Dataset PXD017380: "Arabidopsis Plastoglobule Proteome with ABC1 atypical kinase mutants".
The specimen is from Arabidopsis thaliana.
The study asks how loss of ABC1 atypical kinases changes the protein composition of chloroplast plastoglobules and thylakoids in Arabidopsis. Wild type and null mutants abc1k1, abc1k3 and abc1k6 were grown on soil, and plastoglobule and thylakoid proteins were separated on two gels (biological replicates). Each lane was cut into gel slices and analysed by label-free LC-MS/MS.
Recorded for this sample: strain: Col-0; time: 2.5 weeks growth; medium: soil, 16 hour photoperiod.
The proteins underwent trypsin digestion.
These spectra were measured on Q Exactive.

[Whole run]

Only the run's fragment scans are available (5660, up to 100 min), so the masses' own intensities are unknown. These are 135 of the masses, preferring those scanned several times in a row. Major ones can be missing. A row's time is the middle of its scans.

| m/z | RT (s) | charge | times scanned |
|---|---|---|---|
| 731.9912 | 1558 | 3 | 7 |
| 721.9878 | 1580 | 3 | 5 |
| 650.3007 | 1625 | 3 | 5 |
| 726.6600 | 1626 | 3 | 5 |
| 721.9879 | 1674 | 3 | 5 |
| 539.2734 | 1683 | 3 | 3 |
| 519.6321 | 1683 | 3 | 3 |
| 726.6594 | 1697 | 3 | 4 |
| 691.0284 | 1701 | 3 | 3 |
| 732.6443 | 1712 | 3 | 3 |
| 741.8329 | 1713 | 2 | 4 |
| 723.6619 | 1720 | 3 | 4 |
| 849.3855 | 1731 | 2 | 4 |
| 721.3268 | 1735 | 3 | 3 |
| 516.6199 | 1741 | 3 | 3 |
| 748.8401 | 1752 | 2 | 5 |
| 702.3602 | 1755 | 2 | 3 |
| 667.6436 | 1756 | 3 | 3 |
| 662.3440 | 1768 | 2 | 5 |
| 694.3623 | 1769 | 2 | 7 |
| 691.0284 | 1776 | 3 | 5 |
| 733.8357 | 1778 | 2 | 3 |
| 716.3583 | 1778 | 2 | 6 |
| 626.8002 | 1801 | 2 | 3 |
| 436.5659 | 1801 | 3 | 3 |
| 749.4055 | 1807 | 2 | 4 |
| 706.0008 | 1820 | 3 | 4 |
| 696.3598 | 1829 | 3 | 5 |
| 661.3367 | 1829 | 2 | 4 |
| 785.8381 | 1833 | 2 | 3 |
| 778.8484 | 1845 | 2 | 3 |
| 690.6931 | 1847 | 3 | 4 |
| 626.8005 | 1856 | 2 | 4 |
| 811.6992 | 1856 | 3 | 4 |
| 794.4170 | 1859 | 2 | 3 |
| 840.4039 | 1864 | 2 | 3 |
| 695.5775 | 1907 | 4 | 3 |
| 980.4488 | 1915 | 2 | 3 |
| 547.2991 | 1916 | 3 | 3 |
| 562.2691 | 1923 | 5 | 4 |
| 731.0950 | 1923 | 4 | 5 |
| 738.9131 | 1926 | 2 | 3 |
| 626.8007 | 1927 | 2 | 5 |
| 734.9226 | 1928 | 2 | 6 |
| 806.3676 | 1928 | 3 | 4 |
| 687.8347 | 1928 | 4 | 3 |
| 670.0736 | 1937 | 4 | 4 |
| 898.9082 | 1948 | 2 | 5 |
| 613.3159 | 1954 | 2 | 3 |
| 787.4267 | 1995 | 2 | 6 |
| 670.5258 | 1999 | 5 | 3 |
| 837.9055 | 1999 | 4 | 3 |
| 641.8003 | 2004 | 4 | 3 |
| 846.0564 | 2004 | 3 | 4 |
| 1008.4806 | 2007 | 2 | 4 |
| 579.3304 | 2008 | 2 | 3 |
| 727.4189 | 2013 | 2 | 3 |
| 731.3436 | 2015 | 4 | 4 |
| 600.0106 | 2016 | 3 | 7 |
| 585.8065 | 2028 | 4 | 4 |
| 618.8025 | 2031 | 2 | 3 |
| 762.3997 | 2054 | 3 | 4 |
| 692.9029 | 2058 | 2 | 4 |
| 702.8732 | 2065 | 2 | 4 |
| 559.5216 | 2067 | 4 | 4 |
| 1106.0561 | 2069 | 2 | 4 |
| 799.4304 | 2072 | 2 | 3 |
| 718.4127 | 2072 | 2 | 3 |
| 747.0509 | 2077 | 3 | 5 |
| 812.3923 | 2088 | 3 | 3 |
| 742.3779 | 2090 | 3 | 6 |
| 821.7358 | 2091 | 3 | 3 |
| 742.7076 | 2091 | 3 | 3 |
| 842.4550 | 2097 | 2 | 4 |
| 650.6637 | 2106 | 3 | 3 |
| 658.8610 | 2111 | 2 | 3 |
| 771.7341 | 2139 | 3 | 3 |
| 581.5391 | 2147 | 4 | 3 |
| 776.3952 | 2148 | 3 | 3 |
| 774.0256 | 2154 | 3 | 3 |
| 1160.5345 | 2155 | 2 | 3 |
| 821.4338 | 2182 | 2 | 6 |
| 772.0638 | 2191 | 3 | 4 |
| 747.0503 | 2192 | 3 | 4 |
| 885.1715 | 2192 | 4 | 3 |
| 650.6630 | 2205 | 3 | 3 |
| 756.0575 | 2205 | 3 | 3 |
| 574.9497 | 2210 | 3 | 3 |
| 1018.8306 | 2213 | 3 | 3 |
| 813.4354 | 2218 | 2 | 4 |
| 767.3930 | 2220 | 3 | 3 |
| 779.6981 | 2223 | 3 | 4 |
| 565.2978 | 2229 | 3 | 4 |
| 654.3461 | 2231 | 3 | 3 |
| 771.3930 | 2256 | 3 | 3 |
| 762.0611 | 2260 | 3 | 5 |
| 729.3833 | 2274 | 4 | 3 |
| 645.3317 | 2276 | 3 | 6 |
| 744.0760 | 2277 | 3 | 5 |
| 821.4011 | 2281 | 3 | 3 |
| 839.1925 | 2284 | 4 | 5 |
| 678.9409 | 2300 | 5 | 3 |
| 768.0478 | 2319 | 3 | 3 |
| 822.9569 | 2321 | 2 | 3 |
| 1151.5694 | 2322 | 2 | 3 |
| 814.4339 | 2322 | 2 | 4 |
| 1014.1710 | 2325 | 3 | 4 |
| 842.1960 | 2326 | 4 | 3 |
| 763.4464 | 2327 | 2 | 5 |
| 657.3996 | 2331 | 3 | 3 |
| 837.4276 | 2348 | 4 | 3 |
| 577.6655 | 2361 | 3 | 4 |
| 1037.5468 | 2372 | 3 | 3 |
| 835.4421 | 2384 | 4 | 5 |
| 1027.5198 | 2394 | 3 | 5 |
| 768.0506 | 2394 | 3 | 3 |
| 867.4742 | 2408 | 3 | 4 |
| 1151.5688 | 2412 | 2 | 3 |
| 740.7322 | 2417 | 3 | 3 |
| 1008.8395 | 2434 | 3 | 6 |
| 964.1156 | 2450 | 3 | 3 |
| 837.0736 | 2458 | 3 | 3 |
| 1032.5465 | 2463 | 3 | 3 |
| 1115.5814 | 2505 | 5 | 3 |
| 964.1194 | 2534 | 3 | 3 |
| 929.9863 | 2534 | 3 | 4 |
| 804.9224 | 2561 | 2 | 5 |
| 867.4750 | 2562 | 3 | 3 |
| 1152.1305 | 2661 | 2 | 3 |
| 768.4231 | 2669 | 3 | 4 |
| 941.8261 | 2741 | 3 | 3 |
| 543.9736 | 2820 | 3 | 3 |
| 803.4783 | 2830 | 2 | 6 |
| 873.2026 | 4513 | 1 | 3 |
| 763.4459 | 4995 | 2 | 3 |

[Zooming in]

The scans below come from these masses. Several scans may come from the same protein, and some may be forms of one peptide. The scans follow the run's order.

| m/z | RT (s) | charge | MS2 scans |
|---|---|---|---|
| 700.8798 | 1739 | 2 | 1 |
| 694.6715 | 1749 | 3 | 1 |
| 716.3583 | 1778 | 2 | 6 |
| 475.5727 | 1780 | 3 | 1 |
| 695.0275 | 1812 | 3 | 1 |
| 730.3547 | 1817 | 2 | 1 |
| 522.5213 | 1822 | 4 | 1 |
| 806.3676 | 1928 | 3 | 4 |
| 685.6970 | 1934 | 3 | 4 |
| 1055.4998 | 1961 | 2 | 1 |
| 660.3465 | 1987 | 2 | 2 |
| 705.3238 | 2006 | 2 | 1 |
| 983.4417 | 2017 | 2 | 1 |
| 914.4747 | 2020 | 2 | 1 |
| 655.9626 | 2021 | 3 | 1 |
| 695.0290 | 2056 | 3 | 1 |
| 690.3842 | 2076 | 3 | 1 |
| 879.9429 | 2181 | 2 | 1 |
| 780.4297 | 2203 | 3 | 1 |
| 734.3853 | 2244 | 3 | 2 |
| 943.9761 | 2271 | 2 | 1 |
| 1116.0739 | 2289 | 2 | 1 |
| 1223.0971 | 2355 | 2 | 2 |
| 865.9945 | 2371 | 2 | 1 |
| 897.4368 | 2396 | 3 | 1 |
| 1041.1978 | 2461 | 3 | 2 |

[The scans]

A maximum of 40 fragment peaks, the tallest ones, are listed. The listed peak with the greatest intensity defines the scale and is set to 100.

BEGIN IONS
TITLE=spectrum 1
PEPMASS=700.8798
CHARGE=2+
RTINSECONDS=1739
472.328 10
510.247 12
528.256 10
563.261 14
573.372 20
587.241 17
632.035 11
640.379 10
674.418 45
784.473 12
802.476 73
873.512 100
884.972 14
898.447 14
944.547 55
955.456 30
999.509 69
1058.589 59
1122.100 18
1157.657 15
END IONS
First choice: ENVNAAQTTLLAR
Match confidence: very strong
Source protein: Fructose-bisphosphate aldolase 2, chloroplastic (FBA2, Q944G9)
Annotated peaks: 873.512: y8, 802.476: y7, 1058.589: y10, 944.547: y9, 674.418: y6, 573.372: y5, 1157.657: y11, 784.473: y7-H2O, 472.328: y4

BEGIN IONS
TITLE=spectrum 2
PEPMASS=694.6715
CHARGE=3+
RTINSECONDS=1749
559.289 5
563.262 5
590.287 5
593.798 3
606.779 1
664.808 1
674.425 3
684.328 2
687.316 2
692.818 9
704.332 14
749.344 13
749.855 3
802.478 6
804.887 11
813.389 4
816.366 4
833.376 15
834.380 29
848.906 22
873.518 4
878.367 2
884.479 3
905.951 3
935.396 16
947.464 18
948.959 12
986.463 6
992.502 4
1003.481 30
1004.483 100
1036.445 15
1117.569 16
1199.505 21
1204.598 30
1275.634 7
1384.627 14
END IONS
First choice: ANSLAQLGKYTGEGESEEAK
Match confidence: very strong
Source protein: Fructose-bisphosphate aldolase 2, chloroplastic (FBA2, Q944G9) (or a close relative)
Annotated peaks: 848.906: y16++, 1199.505: y11, 935.396: y9, 1036.445: y10, 1384.627: y13, 749.344: y7, 948.959: y18++, 804.887: y15-NH3++, 692.818: y13++, 563.262: y5, 813.389: y15++, 878.367: y8

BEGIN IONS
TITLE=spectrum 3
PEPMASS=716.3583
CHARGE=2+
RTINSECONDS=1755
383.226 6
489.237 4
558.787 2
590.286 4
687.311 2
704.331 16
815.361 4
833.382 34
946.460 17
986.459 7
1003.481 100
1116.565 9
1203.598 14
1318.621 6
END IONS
First choice: LDSIGLENTEANR
Match confidence: very strong
Source protein: Fructose-bisphosphate aldolase 2, chloroplastic (FBA2, Q944G9)
Annotated peaks: 1003.481: y9, 833.382: y7, 946.460: y8, 704.331: y6, 1203.598: y11, 1116.565: y10, 986.459: y9-NH3, 1318.621: y12, 590.286: y5, 815.361: y7-H2O, 489.237: y4, 687.311: y6-NH3, 558.787: y10++

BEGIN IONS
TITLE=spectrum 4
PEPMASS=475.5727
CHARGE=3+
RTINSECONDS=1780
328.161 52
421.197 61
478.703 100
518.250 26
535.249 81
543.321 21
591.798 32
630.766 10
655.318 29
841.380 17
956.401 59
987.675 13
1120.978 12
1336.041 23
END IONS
First choice: EILLDGEHDIDR
Match confidence: very strong
Source protein: Fructose-bisphosphate aldolase 2, chloroplastic (FBA2, Q944G9)
Annotated peaks: 478.703: y8++, 535.249: y9++, 421.197: y7++, 956.401: y8, 328.161: y5++, 591.798: y10++, 655.318: y5, 518.250: y4, 841.380: y7

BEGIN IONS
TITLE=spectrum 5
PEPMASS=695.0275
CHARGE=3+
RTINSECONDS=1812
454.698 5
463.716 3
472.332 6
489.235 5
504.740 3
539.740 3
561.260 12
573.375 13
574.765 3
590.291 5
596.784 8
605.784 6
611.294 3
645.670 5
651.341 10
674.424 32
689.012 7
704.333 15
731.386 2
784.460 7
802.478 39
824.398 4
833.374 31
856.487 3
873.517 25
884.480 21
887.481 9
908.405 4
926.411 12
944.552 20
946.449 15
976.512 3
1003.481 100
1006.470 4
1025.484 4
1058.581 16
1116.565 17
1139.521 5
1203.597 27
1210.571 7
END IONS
Relative to scan 1, this peptide measures about 682.32 Da heavier. Recurring here: scan 1's y4, y5, y6, y7, y8, y9 and y10.
First choice: (fo)-TWGGRPENVNAAQTTLLAR
Match confidence: weak
Other contenders: T(fo)WGGRPENVNAAQTTLLAR - very weak
Source protein: Fructose-bisphosphate aldolase 2, chloroplastic (FBA2, Q944G9)
Annotated peaks (top candidate): 802.478: y7, 674.424: y6, 873.517: y8, 884.480: y17++, 944.552: y9, 1058.581: y10, 573.375: y5, 926.411: b8, 561.260: b10-H2O++, 596.784: b11-H2O++, 784.460: y7-H2O, 689.012: parent-H2O+++, 1210.571: b11, 605.784: b11++, 472.332: y4, 1139.521: b10, 454.698: b8-H2O++, 1025.484: b9, 908.405: b8-H2O, 463.716: b8++, 504.740: b9-NH3++, 856.487: y8-NH3

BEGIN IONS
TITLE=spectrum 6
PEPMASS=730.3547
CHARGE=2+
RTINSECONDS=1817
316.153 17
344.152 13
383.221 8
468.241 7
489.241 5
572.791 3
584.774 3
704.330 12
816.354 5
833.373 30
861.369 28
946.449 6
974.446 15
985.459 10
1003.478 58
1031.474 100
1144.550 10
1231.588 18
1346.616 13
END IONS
First choice: LDS(fo)IGLENTEANR
Match confidence: weak
Other contenders: LDSIGLENT(fo)EANR - very weak
Source protein: Fructose-bisphosphate aldolase 2, chloroplastic (FBA2, Q944G9), if the peptide is right
Annotated peaks (top candidate): 1003.478: y9, 833.373: y7, 1231.588: y11, 316.153: a3, 1346.616: y12, 704.330: y6, 985.459: y9-H2O, 946.449: y8, 816.354: y7-NH3, 489.241: y4

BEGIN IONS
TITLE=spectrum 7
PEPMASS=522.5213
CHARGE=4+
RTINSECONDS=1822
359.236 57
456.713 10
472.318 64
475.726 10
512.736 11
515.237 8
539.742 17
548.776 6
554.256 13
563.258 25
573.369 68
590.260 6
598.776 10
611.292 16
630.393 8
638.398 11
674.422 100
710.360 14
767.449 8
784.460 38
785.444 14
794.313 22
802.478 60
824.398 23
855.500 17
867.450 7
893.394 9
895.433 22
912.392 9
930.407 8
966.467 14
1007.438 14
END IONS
First choice: TW(diox)GGRPENVNAAQTTLLAR
Match confidence: very weak
Source protein: Fructose-bisphosphate aldolase 2, chloroplastic (FBA2, Q944G9), if the peptide is right
Annotated peaks: 674.422: y6, 573.369: y5, 472.318: y4, 802.478: y7, 359.236: y3, 784.460: y7-H2O, 563.258: b10-H2O++, 855.500: y8-H2O, 785.444: y7-NH3, 554.256: internal-PENVN, 598.776: b11-H2O++, 912.392: b8-H2O, 930.407: b8, 515.237: b9++, 590.260: b5

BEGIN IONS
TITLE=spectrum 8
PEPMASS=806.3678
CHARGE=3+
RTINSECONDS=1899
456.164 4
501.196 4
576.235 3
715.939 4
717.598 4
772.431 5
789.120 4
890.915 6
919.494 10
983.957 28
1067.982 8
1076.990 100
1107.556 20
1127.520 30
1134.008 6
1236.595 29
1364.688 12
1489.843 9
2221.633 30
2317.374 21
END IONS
First choice: YTGEGESEEAKEGMFVK(me3)GYTY
Match confidence: strong
Source protein: Fructose-bisphosphate aldolase 2, chloroplastic (FBA2, Q944G9) (or a close relative)
Annotated peaks: 1076.990: y19++, 1127.520: y20++, 1236.595: y10, 983.957: y17++, 1107.556: y9, 1364.688: y11, 919.494: y7, 1067.982: b19++, 890.915: y15++, 772.431: y6

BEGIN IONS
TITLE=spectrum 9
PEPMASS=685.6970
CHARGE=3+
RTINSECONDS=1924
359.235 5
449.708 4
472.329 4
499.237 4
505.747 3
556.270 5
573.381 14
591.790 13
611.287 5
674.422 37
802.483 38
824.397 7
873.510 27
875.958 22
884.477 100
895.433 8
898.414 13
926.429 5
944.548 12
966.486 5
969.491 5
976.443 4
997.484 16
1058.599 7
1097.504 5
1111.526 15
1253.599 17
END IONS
Against scan 1, this peptide measures about 654.32 Da heavier. Shared peaks include scan 1's y4, y5, y6, y7, y8, y9 and y10.
First choice: TWGGRPENVNAAQTTLLAR
Match confidence: very strong
Source protein: Fructose-bisphosphate aldolase 2, chloroplastic (FBA2, Q944G9)
Annotated peaks: 884.477: y17++, 802.483: y7, 674.422: y6, 873.510: y8, 875.958: y17-NH3++, 1253.599: b12, 997.484: b9, 1111.526: b10, 573.381: y5, 591.790: b11++, 898.414: b8, 944.548: y9, 1058.599: y10, 969.491: a9, 359.235: y3, 556.270: b10++, 449.708: b8++, 472.329: y4, 499.237: b9++

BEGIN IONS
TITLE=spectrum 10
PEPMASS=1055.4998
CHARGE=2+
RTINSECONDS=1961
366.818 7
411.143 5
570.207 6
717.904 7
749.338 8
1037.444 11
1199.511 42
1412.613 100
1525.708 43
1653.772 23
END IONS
First choice: ANSLAQLGK(fo)YTGEGESEEAK
Match confidence: weak
Source protein: Fructose-bisphosphate aldolase 2, chloroplastic (FBA2, Q944G9) (or a close relative), if the peptide is right
Annotated peaks: 1412.613: y13, 1525.708: y14, 1199.511: y11, 1653.772: y15, 749.338: y7

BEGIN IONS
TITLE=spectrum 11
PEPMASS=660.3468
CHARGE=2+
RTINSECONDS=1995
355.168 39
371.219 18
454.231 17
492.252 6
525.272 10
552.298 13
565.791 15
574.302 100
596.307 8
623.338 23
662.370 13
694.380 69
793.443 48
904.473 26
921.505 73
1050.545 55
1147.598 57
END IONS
First choice: ATPEQVAAYT(fo)LK
Match confidence: strong
Source protein: Fructose-bisphosphate aldolase 2, chloroplastic (FBA2, Q944G9)
Annotated peaks: 574.302: y10++, 921.505: y8, 694.380: y6, 1147.598: y10, 1050.545: y9, 793.443: y7, 904.473: y8-NH3, 623.338: y5, 454.231: internal-PEQV, 565.791: y10-NH3++, 552.298: y4, 596.307: internal-PEQVAA

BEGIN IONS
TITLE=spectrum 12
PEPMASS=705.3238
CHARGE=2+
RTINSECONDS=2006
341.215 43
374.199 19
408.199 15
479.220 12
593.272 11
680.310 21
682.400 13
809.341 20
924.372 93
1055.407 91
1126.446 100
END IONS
First choice: GILAMDESNATCGK
Match confidence: very strong
Source protein: Fructose-bisphosphate aldolase 2, chloroplastic (FBA2, Q944G9)
Annotated peaks: 1126.446: y11, 924.372: y9, 1055.407: y10, 680.310: y7, 809.341: y8, 408.199: y4, 479.220: y5, 593.272: y6

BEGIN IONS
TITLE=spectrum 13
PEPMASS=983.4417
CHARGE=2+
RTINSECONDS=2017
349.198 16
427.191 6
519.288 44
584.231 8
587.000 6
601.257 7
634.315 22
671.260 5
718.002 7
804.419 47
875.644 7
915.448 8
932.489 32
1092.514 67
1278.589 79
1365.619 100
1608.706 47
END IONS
First choice: VGSNNESWC(cam)QGLDGLSSR
Match confidence: strong
Source protein: Fructose-bisphosphate aldolase 2, chloroplastic (FBA2, Q944G9)
Annotated peaks: 1365.619: y12, 1278.589: y11, 1092.514: y10, 804.419: y8, 1608.706: y14, 519.288: y5, 634.315: y6, 584.231: b6-NH3, 915.448: y9-NH3, 601.257: b6, 671.260: b7-NH3

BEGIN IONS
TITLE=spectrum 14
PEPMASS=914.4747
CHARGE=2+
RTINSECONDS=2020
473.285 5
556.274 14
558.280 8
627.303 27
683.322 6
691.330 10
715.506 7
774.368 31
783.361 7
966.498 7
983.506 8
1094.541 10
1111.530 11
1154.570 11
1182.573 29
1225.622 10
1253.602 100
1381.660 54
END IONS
Against scan 9, this peptide measures about 227.13 Da lighter. Shared peaks include that scan's b10, b10++ and b12.
First choice: TWGGRPENVNAAQTTLL
Match confidence: moderate
Source protein: Fructose-bisphosphate aldolase 2, chloroplastic (FBA2, Q944G9), if the peptide is right
Annotated peaks: 1253.602: b12, 1381.660: b13, 1182.573: b11, 627.303: b12++, 556.274: b10++, 1154.570: a11, 1111.530: b10, 691.330: b13++, 558.280: b5, 783.361: b15-H2O++

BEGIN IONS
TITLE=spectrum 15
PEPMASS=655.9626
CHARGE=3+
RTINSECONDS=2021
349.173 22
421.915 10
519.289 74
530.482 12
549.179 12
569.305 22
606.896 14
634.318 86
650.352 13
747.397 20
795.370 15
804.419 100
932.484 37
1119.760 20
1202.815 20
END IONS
The same neutral mass as scan 13, at another charge and at about the same time. The peaks in common include that scan's y5, y6 and y8.
First choice: VGSNNESWC(cam)QGLDGLSSR
Match confidence: strong
Source protein: Fructose-bisphosphate aldolase 2, chloroplastic (FBA2, Q944G9)
Annotated peaks: 804.419: y8, 634.318: y6, 519.289: y5, 932.484: y9, 747.397: y7

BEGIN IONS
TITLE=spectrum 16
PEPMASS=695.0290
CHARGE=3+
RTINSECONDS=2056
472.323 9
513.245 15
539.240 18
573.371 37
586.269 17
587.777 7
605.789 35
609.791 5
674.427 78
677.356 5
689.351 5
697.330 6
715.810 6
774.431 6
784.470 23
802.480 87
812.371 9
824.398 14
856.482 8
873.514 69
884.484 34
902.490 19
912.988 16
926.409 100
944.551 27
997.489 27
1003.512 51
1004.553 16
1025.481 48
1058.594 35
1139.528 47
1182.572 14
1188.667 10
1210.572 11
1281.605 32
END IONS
Compared with scan 9, the neutral mass is about 28.00 Da heavier. Recurring here: scan 9's y4, y5, y6, y7, y8, y9, y10 and y17++. Moved by the same mass, divided by the ion's charge: that scan's b8 to 926.409, b9 to 1025.481, b9++ to 513.245, b10 to 1139.528, b11++ to 605.789.
First choice: (fo)-TWGGRPENVNAAQTTLLAR
Match confidence: weak
Other contenders: T(fo)WGGRPENVNAAQTTLLAR - very weak
Source protein: Fructose-bisphosphate aldolase 2, chloroplastic (FBA2, Q944G9)
Annotated peaks (top candidate): 926.409: b8, 802.480: y7, 674.427: y6, 873.514: y8, 1025.481: b9, 1139.528: b10, 573.371: y5, 605.789: b11++, 1058.594: y10, 884.484: y17++, 1281.605: b12, 944.551: y9, 997.489: a9, 784.470: y7-H2O, 586.269: b5, 513.245: b9++, 1182.572: a11, 1210.572: b11, 472.323: y4, 812.371: b7, 856.482: y8-NH3, 689.351: parent-NH3+++

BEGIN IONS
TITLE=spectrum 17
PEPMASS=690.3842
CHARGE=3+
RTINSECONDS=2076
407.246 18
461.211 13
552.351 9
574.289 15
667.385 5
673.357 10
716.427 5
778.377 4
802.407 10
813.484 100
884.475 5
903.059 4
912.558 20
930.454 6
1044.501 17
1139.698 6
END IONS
First choice: M(ox)VDVLVEQNIVPGIK(cam)VDK
Match confidence: weak
Other contenders: M(ox)VDVLVEQNIVPGIKVDK(cam) - very weak
Source protein: Fructose-bisphosphate aldolase 2, chloroplastic (FBA2, Q944G9) (or a close relative), if the peptide is right
Annotated peaks (top candidate): 813.484: y7, 912.558: y8, 407.246: y7++, 1044.501: b9, 574.289: b5, 461.211: b4, 673.357: b6, 802.407: b7, 552.351: internal-PGIK(cam)V, 1139.698: y10, 930.454: b8, 716.427: y6

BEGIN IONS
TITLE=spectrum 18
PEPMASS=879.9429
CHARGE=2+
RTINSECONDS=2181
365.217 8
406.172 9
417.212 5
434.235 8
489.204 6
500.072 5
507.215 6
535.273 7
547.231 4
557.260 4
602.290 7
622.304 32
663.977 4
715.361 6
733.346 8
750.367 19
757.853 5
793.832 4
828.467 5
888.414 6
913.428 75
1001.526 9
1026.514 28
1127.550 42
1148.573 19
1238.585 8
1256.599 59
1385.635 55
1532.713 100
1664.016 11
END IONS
First choice: ILFEETLYQSTTEGK
Match confidence: very strong
Source protein: Fructose-bisphosphate aldolase 2, chloroplastic (FBA2, Q944G9)
Annotated peaks: 1532.713: y13, 913.428: y8, 1256.599: y11, 1385.635: y12, 1127.550: y10, 622.304: y6, 1026.514: y9, 750.367: y7, 1238.585: y11-H2O, 535.273: y5, 715.361: b6-H2O, 757.853: y13-H2O++

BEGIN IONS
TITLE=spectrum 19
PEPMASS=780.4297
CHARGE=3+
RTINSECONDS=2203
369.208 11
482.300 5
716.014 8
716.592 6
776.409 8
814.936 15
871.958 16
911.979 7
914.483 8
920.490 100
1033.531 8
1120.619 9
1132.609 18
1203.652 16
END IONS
First choice: TVVSIPNGPSALAVKEAAW(diox)GLAR
Match confidence: very weak
Source protein: Fructose-bisphosphate aldolase 2, chloroplastic (FBA2, Q944G9) (or a close relative), if the peptide is right
Annotated peaks: 920.490: y18++, 1132.609: y10, 1203.652: y11, 871.958: y17++, 814.936: y16++, 369.208: b4-H2O, 1033.531: y9, 776.409: y7, 911.979: y18-NH3++, 482.300: b5-H2O

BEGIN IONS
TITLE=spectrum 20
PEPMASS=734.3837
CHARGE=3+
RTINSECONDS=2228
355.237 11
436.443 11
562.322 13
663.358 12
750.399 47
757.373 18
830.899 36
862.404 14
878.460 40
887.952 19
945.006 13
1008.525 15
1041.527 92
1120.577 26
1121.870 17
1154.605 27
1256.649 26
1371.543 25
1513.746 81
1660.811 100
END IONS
First choice: VSGAILFEETLYQSTTEGKK
Match confidence: strong
Source protein: Fructose-bisphosphate aldolase 2, chloroplastic (FBA2, Q944G9)
Annotated peaks: 1660.811: y14, 1041.527: y9, 1513.746: y13, 750.399: y7, 878.460: y8, 830.899: y14++, 1154.605: y10, 757.373: y13++, 562.322: y5, 663.358: y6, 355.237: internal-GAIL

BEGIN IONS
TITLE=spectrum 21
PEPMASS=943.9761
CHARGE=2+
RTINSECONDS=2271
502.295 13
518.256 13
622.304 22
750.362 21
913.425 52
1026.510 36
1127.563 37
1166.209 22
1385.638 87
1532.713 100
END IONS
Against scan 18, the neutral mass is about 128.07 Da heavier. The peaks in common include that scan's y6, y7, y8, y9, y10, y12 and y13.
First choice: GAILFEETLYQSTTEGK
Match confidence: strong
Source protein: Fructose-bisphosphate aldolase 2, chloroplastic (FBA2, Q944G9)
Annotated peaks: 1532.713: y13, 1385.638: y12, 913.425: y8, 1127.563: y10, 1026.510: y9, 622.304: y6, 750.362: y7

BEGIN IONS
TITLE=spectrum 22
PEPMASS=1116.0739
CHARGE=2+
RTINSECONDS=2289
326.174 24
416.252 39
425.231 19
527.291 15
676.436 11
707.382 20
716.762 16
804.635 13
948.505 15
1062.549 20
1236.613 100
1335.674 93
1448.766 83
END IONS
First choice: TEQPLDVLVC(pam)NAAVYQPTAK
Match confidence: weak
Source protein: Protochlorophyllide reductase C, chloroplastic (PORC, O48741), if the peptide is right
Annotated peaks: 1236.613: y11, 1335.674: y12, 1448.766: y13, 416.252: y4, 326.174: internal-PLD, 1062.549: y10, 707.382: y6, 527.291: y5-NH3, 948.505: y9

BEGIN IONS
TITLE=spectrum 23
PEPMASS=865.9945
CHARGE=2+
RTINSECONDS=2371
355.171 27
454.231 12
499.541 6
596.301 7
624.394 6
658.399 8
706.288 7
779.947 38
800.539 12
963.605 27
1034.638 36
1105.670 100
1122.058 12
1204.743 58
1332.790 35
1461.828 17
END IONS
Relative to scan 11, this peptide measures about 411.30 Da heavier. Moved by the same mass: scan 11's y4 to 963.605 (y7 here), y5 to 1034.638 (y8 here), y6 to 1105.670 (y9 here), y7 to 1204.743 (y10 here), y8 to 1332.790 (y11 here).
First choice: ATPEQVAAYTLK(cam)LLR
Match confidence: moderate
Source protein: Fructose-bisphosphate aldolase 2, chloroplastic (FBA2, Q944G9), if the peptide is right
Annotated peaks: 1105.670: y9, 1204.743: y10, 779.947: y13++, 1034.638: y8, 1332.790: y11, 963.605: y7, 1461.828: y12, 800.539: y6, 454.231: internal-PEQV, 658.399: y11-NH3++, 596.301: internal-PEQVAA

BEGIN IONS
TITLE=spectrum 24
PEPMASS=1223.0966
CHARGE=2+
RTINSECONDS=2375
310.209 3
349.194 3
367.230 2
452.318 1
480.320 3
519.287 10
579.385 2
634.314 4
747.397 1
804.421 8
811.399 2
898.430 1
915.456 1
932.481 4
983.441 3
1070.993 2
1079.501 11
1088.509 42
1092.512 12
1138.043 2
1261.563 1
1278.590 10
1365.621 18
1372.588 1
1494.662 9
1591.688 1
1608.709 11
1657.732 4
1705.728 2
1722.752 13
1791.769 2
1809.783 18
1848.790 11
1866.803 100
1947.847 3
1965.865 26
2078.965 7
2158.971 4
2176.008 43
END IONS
Against scan 13, the neutral mass is about 479.31 Da heavier. The peaks in common include scan 13's y5, y6, y8, y10, y11, y12 and y14.
First choice: GLVPLVGSNNESWC(cam)QGLDGLSSR
Match confidence: very strong
Source protein: Fructose-bisphosphate aldolase 2, chloroplastic (FBA2, Q944G9)
Annotated peaks: 1866.803: y17, 2176.008: y20, 1088.509: y20++, 1965.865: y18, 1365.621: y12, 1809.783: y16, 1722.752: y15, 1092.512: y10, 1848.790: y17-H2O, 1608.709: y14, 1079.501: y20-H2O++, 519.287: y5, 1278.590: y11, 1494.662: y13, 804.421: y8, 2078.965: y19, 932.481: y9, 634.314: y6, 2158.971: y20-NH3, 983.441: y18++, 480.320: b5, 1947.847: y18-H2O, 1138.043: y21++, 1791.769: y16-H2O, 579.385: b6, 367.230: b4, 1705.728: y15-NH3, 915.456: y9-NH3, 1591.688: y14-NH3, 747.397: y7, 1261.563: y11-NH3

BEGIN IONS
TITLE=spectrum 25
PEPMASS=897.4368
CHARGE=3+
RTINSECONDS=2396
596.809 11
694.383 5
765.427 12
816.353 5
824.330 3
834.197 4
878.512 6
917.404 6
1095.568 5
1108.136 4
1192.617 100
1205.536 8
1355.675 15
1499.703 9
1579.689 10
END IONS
First choice: YHEETGVTFASLYPGC(cam)IATTGLFR
Match confidence: strong
Source protein: Protochlorophyllide reductase C, chloroplastic (PORC, O48741)
Annotated peaks: 1192.617: y11, 1355.675: y12, 765.427: y7, 596.809: y11++, 917.404: b8, 878.512: y8, 816.353: b7, 1095.568: y10, 694.383: y6

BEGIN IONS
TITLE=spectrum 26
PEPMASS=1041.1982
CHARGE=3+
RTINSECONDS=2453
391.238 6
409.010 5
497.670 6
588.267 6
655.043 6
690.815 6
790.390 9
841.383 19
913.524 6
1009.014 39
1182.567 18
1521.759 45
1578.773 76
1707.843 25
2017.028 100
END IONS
First choice: YAAISQDSGLVPIVEPE(cam)ILLDGEHDIDR
Match confidence: very weak
Other contenders: YAAISQDSGLVPIVE(cam)PEILLDGEHDIDR - very weak
Source protein: Fructose-bisphosphate aldolase 2, chloroplastic (FBA2, Q944G9), if the peptide is right
Annotated peaks (top candidate): 2017.028: y17, 1578.773: y13, 1009.014: y17++, 1707.843: y14, 841.383: y7, 1182.567: y10

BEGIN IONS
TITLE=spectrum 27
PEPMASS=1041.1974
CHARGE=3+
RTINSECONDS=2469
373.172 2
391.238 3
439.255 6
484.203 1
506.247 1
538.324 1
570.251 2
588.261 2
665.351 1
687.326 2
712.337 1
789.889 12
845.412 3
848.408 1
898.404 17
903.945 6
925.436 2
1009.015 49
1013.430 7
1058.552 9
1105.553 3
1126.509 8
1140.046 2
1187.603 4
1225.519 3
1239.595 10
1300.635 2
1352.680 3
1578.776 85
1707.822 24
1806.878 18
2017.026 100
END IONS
First choice: YAAISQDSGLVPIVEPEILLDGEH(cam)DIDR
Match confidence: very weak
Source protein: Fructose-bisphosphate aldolase 2, chloroplastic (FBA2, Q944G9), if the peptide is right
Annotated peaks: 2017.026: y17, 1578.776: y13, 1009.015: y17++, 1707.822: y14, 1806.878: y15, 898.404: y7, 789.889: y13++, 1239.595: y10, 1058.552: y18++, 1126.509: y9, 1013.430: y8, 903.945: y15++, 439.255: internal-PIVE, 1352.680: y11, 1105.553: b11, 845.412: y14-H2O++, 373.172: internal-DSGL, 712.337: y5, 665.351: internal-PIVEPE

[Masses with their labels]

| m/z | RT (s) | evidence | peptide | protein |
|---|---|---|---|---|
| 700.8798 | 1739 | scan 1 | ENVNAAQTTLLAR | FBA2 |
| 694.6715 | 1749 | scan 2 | ANSLAQLGKYTGEGESEEAK | FBA2 (or a close relative) |
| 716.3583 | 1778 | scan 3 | LDSIGLENTEANR | FBA2 |
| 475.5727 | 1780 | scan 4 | EILLDGEHDIDR | FBA2 |
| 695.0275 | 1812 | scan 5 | (fo)-TWGGRPENVNAAQTTLLAR (site uncertain) | FBA2 |
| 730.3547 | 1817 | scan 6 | LDS(fo)IGLENTEANR (only a guess) | FBA2, if the peptide is right |
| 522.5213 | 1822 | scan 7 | TW(diox)GGRPENVNAAQTTLLAR (only a guess) | FBA2, if the peptide is right |
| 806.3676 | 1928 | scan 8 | YTGEGESEEAKEGMFVK(me3)GYTY | FBA2 (or a close relative) |
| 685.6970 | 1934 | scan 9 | TWGGRPENVNAAQTTLLAR | FBA2 |
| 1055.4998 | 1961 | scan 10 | ANSLAQLGK(fo)YTGEGESEEAK (only a guess) | FBA2 (or a close relative), if the peptide is right |
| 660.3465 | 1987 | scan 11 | ATPEQVAAYT(fo)LK | FBA2 |
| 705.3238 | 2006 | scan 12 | GILAMDESNATCGK | FBA2 |
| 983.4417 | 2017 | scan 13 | VGSNNESWC(cam)QGLDGLSSR | FBA2 |
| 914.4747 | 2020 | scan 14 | TWGGRPENVNAAQTTLL (uncertain) | FBA2, if the peptide is right |
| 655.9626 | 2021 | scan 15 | VGSNNESWC(cam)QGLDGLSSR | FBA2 |
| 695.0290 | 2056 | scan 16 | (fo)-TWGGRPENVNAAQTTLLAR (site uncertain) | FBA2 |
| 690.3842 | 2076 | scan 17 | M(ox)VDVLVEQNIVPGIK(cam)VDK (uncertain) | FBA2 (or a close relative), if the peptide is right |
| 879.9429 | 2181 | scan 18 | ILFEETLYQSTTEGK | FBA2 |
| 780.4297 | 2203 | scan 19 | TVVSIPNGPSALAVKEAAW(diox)GLAR (only a guess) | FBA2 (or a close relative), if the peptide is right |
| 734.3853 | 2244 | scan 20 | VSGAILFEETLYQSTTEGKK | FBA2 |
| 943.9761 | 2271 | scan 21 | GAILFEETLYQSTTEGK | FBA2 |
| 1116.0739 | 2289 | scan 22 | TEQPLDVLVC(pam)NAAVYQPTAK (only a guess) | PORC, if the peptide is right |
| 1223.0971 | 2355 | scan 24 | GLVPLVGSNNESWC(cam)QGLDGLSSR | FBA2 |
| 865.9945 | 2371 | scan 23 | ATPEQVAAYTLK(cam)LLR (uncertain) | FBA2, if the peptide is right |
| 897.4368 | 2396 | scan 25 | YHEETGVTFASLYPGC(cam)IATTGLFR | PORC |
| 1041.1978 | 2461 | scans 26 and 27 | YAAISQDSGLVPIVEPEILLDGEH(cam)DIDR (only a guess) | FBA2, if the peptide is right |

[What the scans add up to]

- Scans 1, 2, 3, 4, 5, 8, 9, 11, 12, 13, 15, 16, 18, 20, 21 and 24: 13 peptides of Fructose-bisphosphate aldolase 2, chloroplastic (FBA2, Q944G9). These scans cover residues 68-81, 83-95, 112-131, 150-172, 227-238, 281-292, 348-366 and 369-398 of its 398 residues. 2 of the peptides could also come from a close relative. Scans 6, 7, 10, 14, 17, 19, 23, 26 and 27 may belong here too.